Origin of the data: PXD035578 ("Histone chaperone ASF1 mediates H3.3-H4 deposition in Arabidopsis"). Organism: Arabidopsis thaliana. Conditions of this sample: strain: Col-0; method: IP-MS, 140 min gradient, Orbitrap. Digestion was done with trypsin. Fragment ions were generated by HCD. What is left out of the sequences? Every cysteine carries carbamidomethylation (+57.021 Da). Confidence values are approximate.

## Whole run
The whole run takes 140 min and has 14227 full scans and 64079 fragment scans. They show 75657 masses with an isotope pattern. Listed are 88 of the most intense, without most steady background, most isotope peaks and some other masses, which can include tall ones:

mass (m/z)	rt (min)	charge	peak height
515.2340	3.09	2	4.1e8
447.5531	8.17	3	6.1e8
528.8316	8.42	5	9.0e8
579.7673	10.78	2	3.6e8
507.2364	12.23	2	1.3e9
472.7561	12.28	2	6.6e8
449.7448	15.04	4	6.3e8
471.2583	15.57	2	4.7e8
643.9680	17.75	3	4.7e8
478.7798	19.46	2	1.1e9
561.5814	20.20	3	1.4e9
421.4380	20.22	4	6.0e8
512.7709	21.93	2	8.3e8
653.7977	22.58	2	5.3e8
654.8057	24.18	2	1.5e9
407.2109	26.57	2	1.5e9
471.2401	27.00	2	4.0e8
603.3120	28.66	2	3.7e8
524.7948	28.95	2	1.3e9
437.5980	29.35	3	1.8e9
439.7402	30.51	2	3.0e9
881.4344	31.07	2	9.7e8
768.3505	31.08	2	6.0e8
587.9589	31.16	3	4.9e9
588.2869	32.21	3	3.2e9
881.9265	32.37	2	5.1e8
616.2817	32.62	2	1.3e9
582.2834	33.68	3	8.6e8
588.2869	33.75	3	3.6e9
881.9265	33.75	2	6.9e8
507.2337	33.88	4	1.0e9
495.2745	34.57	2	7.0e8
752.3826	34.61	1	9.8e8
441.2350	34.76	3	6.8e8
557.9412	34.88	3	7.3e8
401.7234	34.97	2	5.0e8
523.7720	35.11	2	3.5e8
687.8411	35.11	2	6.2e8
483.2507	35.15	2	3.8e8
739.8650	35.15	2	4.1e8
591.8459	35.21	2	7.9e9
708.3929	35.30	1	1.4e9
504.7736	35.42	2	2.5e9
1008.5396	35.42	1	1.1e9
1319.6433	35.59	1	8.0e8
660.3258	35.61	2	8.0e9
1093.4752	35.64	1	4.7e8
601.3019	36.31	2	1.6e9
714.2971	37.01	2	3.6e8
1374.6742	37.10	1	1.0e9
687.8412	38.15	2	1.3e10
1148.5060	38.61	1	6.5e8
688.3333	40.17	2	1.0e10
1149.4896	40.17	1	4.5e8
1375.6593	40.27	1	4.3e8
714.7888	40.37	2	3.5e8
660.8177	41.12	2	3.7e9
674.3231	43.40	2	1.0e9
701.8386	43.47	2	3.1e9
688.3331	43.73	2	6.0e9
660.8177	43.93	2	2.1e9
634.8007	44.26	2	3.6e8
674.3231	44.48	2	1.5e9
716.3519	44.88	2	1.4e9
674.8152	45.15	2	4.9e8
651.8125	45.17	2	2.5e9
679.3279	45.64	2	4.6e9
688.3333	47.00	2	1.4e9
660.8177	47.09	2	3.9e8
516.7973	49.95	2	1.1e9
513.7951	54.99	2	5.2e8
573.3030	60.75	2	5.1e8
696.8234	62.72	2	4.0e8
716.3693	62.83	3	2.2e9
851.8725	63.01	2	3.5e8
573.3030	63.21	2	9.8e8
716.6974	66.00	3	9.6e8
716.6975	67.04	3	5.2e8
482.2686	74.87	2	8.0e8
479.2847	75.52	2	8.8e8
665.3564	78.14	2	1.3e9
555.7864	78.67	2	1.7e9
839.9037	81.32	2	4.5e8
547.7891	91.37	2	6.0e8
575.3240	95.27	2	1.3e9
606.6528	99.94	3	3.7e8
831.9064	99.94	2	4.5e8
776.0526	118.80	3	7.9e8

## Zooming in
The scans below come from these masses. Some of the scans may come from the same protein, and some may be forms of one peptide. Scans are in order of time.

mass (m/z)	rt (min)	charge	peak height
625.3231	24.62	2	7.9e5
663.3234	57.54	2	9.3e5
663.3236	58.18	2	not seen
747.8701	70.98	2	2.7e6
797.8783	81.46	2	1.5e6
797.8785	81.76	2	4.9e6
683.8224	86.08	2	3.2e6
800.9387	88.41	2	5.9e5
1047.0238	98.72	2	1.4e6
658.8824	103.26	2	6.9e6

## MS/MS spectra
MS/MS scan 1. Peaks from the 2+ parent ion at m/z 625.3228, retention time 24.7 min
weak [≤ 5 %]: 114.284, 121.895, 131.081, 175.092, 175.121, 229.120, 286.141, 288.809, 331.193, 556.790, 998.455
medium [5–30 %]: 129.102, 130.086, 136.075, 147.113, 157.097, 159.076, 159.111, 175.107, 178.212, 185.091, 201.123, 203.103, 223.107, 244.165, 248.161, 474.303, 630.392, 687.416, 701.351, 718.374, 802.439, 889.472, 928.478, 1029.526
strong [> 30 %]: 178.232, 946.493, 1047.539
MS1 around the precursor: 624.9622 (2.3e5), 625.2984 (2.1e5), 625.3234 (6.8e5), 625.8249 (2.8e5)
Peak assignments: y1+ +R 175.12; y4+ +TVV 474.30; y6+ +GV 630.39; y7+ +G 687.42; y8+ +D 802.44; y9+ +S 889.47; y10+ +G 946.49; y11+ +T 1047.54; b2+ +TT 203.10; y10-H2O+ 928.48; y11-H2O+ 1029.53; b2-H2O+ 185.09; b3-H2O+ 286.14; a2+ 175.11; internal-GV-CO 129.10; internal-TG-CO 131.08; internal-GV 157.10; internal-TG 159.08; internal-VT 201.12
Possible sequences:
- TTTGSDGGVTVVR (secure, 99%)

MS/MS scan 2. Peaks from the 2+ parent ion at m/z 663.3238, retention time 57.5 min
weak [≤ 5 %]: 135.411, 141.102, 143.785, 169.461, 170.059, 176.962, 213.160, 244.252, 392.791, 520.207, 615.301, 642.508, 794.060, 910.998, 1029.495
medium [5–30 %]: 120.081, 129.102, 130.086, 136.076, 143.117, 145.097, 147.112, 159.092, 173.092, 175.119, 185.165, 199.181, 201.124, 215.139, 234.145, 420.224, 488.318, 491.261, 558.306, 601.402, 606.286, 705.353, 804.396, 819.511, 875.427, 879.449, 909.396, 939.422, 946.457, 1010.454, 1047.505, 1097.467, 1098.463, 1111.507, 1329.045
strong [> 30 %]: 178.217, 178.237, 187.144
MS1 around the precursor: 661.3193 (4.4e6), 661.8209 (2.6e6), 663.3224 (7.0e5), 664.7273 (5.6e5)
Peak assignments: y1+ +K 147.11; y2+ +S 234.15; y3+ +W 420.22; y4+ +A 491.26; y5+ +D 606.29; y6+ +V 705.35; y8+ +SM(+15.99) 939.42; y9+ +A 1010.45; y10+ +T 1111.51; b2+ +TI 215.14; y1-H2O+ 129.10; y1-NH3+ 130.09; y8-CH4SO+ 875.43; y9-CH4SO+ 946.46; y10-CH4SO+ 1047.51; a2+ 187.14; W immonium 159.09
Possible sequences:
- TITASM(+15.99)VDAWSK (secure, 99%)

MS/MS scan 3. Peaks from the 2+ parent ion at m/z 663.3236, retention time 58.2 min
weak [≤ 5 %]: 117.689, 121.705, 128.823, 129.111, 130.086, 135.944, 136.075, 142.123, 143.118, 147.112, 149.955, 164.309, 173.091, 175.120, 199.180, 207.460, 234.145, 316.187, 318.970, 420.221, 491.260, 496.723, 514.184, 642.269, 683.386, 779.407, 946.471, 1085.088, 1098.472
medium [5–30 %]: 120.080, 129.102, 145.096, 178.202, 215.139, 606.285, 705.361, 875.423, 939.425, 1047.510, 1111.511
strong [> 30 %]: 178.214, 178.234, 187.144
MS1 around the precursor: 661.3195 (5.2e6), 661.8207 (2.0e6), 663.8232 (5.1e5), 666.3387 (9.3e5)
The same precursor as scan 2. The peaks in common include scan 2's y1+, y2+, y3+, y4+, y5+, y6+, y8+ and y10+.
Peak assignments: y1+ +K 147.11; y2+ +S 234.15; y3+ +W 420.22; y4+ +A 491.26; y5+ +D 606.29; y6+ +V 705.36; y8+ +SM(+15.99) 939.43; y10+ +TA 1111.51; b2+ +TI 215.14; b3+ +T 316.19; y1-H2O+ 129.10; y1-NH3+ 130.09; y8-CH4SO+ 875.42; y9-H2O++ 496.72; y10-CH4SO+ 1047.51; a2+ 187.14
Possible sequences:
- TITASM(+15.99)VDAWSK (secure, 99%)

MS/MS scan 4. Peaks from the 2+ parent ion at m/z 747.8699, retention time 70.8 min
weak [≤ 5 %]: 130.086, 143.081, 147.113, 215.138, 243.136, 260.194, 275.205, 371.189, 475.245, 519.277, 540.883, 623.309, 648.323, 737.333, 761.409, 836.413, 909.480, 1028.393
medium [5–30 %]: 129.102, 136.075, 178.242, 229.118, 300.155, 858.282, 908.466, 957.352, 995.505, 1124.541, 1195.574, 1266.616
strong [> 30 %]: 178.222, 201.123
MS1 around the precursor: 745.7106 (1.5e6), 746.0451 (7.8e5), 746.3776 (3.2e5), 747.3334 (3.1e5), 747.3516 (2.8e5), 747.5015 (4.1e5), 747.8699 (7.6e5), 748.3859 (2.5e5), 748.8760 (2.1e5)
Peak assignments: y1+ +K 147.11; y2+ +K 275.21; y4+ +DE 519.28; y5+ +E 648.32; y6+ +L 761.41; y7+ +F 908.47; y8+ +S 995.51; y9+ +E 1124.54; y10+ +A 1195.57; y11+ +A 1266.62; b2+ +DL 229.12; b3+ +A 300.16; b4+ +A 371.19; y1-H2O+ 129.10; y1-NH3+ 130.09; a2+ 201.12; internal-AA 143.08; internal-LE-CO 215.14; internal-LE 243.14
Possible sequences:
- DLAAESFLEDEKK (secure, 99%)

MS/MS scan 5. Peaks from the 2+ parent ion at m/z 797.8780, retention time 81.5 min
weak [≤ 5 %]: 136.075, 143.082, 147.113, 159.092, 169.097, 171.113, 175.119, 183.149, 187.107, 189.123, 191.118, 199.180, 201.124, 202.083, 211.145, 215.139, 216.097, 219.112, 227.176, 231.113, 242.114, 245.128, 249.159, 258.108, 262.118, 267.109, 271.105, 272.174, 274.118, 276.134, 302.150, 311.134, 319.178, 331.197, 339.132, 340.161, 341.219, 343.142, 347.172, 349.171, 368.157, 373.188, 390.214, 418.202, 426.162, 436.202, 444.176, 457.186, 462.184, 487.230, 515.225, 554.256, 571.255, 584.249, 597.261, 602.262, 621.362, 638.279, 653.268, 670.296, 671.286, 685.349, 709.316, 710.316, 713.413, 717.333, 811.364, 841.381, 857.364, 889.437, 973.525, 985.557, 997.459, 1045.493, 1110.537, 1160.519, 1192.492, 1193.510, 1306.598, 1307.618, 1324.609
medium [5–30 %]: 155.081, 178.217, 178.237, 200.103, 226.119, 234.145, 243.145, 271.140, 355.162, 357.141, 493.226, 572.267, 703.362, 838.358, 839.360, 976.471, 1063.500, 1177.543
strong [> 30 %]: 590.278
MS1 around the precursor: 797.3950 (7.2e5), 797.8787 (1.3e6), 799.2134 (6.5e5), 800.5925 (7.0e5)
Peak assignments: y1+ +K 147.11; y2+ +S 234.15; y3+ +D 349.17; y4+ +S 436.20; y5+ +G 493.23; y6+ +P 590.28; y7+ +L 703.36; y8+ +W 889.44; y9+ +S 976.47; y10+ +S 1063.50; y11+ +N 1177.54; y12+ +F 1324.61; b3+ +GAA 200.10; b4+ +A 271.14; b5+ +F 418.20; y6-H2O+ 572.27; y7-H2O+ 685.35; y10-H2O+ 1045.49; y11-NH3+ 1160.52; y12-H2O+ 1306.60; b6-NH3+ 515.23; b7-NH3+ 602.26; a4+ 243.15; a5+ 390.21; internal-AA 143.08; internal-PG 155.08; internal-LP-CO 183.15; internal-AF-CO 191.12; internal-NS 202.08; internal-LP 211.15; internal-AF 219.11; internal-PGS 242.11; internal-FN 262.12; internal-SW 274.12; internal-PGSD 357.14; W immonium 159.09
Possible sequences:
- GAAAFNSSWLPGSDSK (secure, 99%)

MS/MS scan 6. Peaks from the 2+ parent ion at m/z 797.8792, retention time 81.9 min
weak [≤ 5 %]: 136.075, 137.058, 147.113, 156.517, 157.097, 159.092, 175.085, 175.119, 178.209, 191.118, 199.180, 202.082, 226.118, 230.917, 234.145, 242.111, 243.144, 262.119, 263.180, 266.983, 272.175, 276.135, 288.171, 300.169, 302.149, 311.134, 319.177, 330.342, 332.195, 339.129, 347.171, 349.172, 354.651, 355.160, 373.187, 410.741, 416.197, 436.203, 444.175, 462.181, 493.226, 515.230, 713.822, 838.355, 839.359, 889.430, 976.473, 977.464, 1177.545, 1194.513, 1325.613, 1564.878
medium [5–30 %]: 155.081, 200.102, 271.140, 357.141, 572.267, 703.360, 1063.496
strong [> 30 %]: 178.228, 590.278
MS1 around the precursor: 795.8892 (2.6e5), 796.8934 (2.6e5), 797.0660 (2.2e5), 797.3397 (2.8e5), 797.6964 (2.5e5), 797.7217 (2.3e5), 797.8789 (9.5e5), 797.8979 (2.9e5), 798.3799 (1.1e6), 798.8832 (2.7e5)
The same precursor as scan 5 and at about the same time. Shared peaks include scan 5's y4+, y5+, y6+, y7+, y8+, y9+, y10+ and y11+.
Peak assignments: y1+ +K 147.11; y2+ +S 234.15; y3+ +D 349.17; y4+ +S 436.20; y5+ +G 493.23; y6+ +P 590.28; y7+ +L 703.36; y8+ +W 889.43; y9+ +S 976.47; y10+ +S 1063.50; y11+ +N 1177.55; b3+ +GAA 200.10; b4+ +A 271.14; y6-H2O+ 572.27; b6-NH3+ 515.23; a4+ 243.14; internal-PG 155.08; internal-NS 202.08; internal-PGS 242.11; internal-FN 262.12; internal-WL-CO 272.18; internal-WL 300.17; internal-PGSD 357.14; internal-PGSDS 444.18; W immonium 159.09
Possible sequences:
- GAAAFNSSWLPGSDSK (secure, 99%)

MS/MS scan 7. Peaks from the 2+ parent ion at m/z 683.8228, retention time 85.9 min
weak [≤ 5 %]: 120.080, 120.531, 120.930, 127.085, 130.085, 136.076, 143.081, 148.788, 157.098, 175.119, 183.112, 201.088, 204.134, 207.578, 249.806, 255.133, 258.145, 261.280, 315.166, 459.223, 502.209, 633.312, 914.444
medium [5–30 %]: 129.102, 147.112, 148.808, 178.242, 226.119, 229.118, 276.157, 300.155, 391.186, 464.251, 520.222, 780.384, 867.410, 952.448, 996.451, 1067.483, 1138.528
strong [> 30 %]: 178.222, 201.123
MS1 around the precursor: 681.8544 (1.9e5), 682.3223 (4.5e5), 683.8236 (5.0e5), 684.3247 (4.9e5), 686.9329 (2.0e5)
Compared with scan 4, the neutral mass is about 128.09 Da lighter. The peaks in common include that scan's b2+, b3+ and y1+. Moved by the same mass: that scan's y4+ to 391.19 (y3+ here), y5+ to 520.22 (y4+ here), y6+ to 633.31 (y5+ here), y7+ to 780.38 (y6+ here), y8+ to 867.41 (y7+ here).
Peak assignments: y1+ +K 147.11; y2+ +E 276.16; y3+ +D 391.19; y4+ +E 520.22; y5+ +L 633.31; y6+ +F 780.38; y7+ +S 867.41; y8+ +E 996.45; y9+ +A 1067.48; y10+ +A 1138.53; b2+ +DL 229.12; b3+ +A 300.16; y1-H2O+ 129.10; y1-NH3+ 130.09; y2-H2O+ 258.15; y4-H2O+ 502.21; a2+ 201.12; internal-AA 143.08; internal-AE 201.09; F immonium 120.08
Possible sequences:
- DLAAESFLEDEK (secure, 99%)

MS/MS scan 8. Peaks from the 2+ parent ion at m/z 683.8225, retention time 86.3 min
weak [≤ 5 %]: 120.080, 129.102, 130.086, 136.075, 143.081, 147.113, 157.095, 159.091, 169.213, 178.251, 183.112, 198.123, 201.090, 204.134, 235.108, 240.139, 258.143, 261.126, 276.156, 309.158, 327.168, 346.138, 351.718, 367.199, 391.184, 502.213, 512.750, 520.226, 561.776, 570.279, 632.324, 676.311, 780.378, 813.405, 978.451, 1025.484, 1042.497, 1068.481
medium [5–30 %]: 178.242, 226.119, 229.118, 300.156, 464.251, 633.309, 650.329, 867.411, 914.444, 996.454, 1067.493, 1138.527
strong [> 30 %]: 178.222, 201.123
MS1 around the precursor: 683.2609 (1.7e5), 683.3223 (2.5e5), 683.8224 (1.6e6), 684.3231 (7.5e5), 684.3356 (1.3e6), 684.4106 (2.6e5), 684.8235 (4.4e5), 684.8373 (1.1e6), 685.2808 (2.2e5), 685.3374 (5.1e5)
The same precursor as scan 7 and at about the same time. The peaks in common include scan 7's y3+, y4+, y5+, y6+, y7+, y8+, y9+ and y10+.
Peak assignments: y1+ +K 147.11; y2+ +E 276.16; y3+ +D 391.18; y4+ +E 520.23; y5+ +L 633.31; y6+ +F 780.38; y7+ +S 867.41; y8+ +E 996.45; y9+ +A 1067.49; y10+ +A 1138.53; b2+ +DL 229.12; b3+ +A 300.16; y1-H2O+ 129.10; y1-NH3+ 130.09; y2-H2O+ 258.14; y4-H2O+ 502.21; y8-H2O+ 978.45; a2+ 201.12; F immonium 120.08
Possible sequences:
- DLAAESFLEDEK (secure, 99%)

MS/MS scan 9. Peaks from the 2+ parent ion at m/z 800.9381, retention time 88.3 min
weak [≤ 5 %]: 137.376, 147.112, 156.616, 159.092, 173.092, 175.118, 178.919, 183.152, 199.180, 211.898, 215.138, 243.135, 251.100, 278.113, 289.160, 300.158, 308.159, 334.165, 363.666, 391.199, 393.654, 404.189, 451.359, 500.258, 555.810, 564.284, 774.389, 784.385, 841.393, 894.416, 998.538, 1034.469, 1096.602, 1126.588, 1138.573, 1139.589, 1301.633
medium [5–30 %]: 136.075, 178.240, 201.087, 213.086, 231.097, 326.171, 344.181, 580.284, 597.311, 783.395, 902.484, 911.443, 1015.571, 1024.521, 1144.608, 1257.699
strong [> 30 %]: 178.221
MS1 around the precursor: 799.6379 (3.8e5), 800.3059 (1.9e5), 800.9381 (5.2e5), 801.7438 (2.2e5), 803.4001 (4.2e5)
Peak assignments: y1+ +K 147.11; y7+ 902.48; y8+ +L 1015.57; y9+ +E 1144.61; y10+ +L 1257.70; b2+ +ET 231.10; b3+ +I 344.18; y8-NH3+ 998.54; y9-H2O+ 1126.59; b2-H2O+ 213.09; b3-H2O+ 326.17; W immonium 159.09
Possible sequences:
- ETILELTNTRPWK (secure, 99%)
Likely interfering peptide: EAVYNLQWPPNGGR, 2+, precursor 800.90. Ions: y1+ 175.12; b2+ 201.09; y3+ 289.16; y5+ 500.26; y6+ 597.31; y8+ 911.44; y10+ 1138.57; y11+ 1301.63

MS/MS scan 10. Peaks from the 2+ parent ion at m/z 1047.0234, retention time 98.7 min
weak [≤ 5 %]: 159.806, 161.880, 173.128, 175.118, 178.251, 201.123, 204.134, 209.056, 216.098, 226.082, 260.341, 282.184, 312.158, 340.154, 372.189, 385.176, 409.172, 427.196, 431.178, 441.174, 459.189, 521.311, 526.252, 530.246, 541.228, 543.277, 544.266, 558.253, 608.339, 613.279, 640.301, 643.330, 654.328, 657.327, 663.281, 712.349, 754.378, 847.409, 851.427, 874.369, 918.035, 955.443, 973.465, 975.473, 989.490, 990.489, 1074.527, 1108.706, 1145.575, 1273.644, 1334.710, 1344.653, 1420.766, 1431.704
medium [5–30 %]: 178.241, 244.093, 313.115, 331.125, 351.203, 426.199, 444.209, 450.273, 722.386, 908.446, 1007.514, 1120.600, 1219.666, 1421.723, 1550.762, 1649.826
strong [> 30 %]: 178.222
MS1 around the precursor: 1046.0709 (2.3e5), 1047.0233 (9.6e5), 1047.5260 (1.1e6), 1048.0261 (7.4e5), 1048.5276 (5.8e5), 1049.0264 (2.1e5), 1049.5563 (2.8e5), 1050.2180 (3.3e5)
Peak assignments: y2+ +GK 204.13; y3+ +F 351.20; y4+ +V 450.27; y5+ +A 521.31; y6+ +S 608.34; y7+ +N 722.39; y8+ +E 851.43; y9+ +G 908.45; y10+ +V 1007.51; y11+ +I 1120.60; y12+ +V 1219.67; y13+ +D 1334.71; y14+ +S 1421.72; y15+ +E 1550.76; y16+ +V 1649.83; b2+ +NE 244.09; b3+ +S 331.13; b4+ +L 444.21; b5+ +V 543.28; b8+ +ESD 874.37; y10-NH3+ 990.49; b2-H2O+ 226.08; b3-H2O+ 313.12; b4-H2O+ 426.20; b5-NH3+ 526.25; b9-H2O+ 955.44; a2+ 216.10; internal-SL-CO 173.13; internal-SL 201.12; internal-NSAV 372.19; internal-VESD 431.18
Possible sequences:
- NESLVESDVIVGENSAVFGK (secure, 99%)

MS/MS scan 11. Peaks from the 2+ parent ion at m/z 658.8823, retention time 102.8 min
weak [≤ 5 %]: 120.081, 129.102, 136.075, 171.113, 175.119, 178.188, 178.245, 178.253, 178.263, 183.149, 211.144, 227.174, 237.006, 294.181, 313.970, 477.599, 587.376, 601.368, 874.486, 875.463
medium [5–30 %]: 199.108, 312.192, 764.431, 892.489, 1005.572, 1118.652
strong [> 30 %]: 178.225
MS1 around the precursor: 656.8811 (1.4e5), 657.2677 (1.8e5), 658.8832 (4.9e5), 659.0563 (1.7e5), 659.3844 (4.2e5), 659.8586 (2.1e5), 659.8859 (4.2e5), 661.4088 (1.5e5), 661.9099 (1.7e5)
Peak assignments: y1+ +R 175.12; y5+ 601.37; y6+ +Y 764.43; y7+ +Q 892.49; y8+ +L 1005.57; y9+ +L 1118.65; b2+ +TP 199.11; b3+ +L 312.19; y7-H2O+ 874.49; y7-NH3+ 875.46; b3-H2O+ 294.18; a2+ 171.11; Y immonium 136.08
Possible sequences:
- TPLLQYAEIIR (secure, 99%)

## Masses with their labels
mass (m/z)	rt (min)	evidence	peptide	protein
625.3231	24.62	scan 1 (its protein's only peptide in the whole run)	TTTGSDGGVTVVR	AHL2 (rests on one peptide)
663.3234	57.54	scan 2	TITASM(+15.99)VDAWSK	NOC2
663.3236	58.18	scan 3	TITASM(+15.99)VDAWSK	NOC2
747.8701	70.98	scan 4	DLAAESFLEDEKK	NOC2
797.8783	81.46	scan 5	GAAAFNSSWLPGSDSK	NOC2
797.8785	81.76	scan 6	GAAAFNSSWLPGSDSK	NOC2
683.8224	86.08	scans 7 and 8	DLAAESFLEDEK	NOC2
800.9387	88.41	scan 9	ETILELTNTRPWK	NOC2
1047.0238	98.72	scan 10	NESLVESDVIVGENSAVFGK	NOC2
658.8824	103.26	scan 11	TPLLQYAEIIR	NOC2

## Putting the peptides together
- Scans 2, 3, 4, 5, 6, 7, 8, 9, 10 and 11: 7 peptides of Nucleolar complex-associated protein 2 (NOC2, Q9ZPV5). These scans cover residues 129-140, 214-226, 579-591, 595-605, 612-631 and 648-663 of its 764 residues.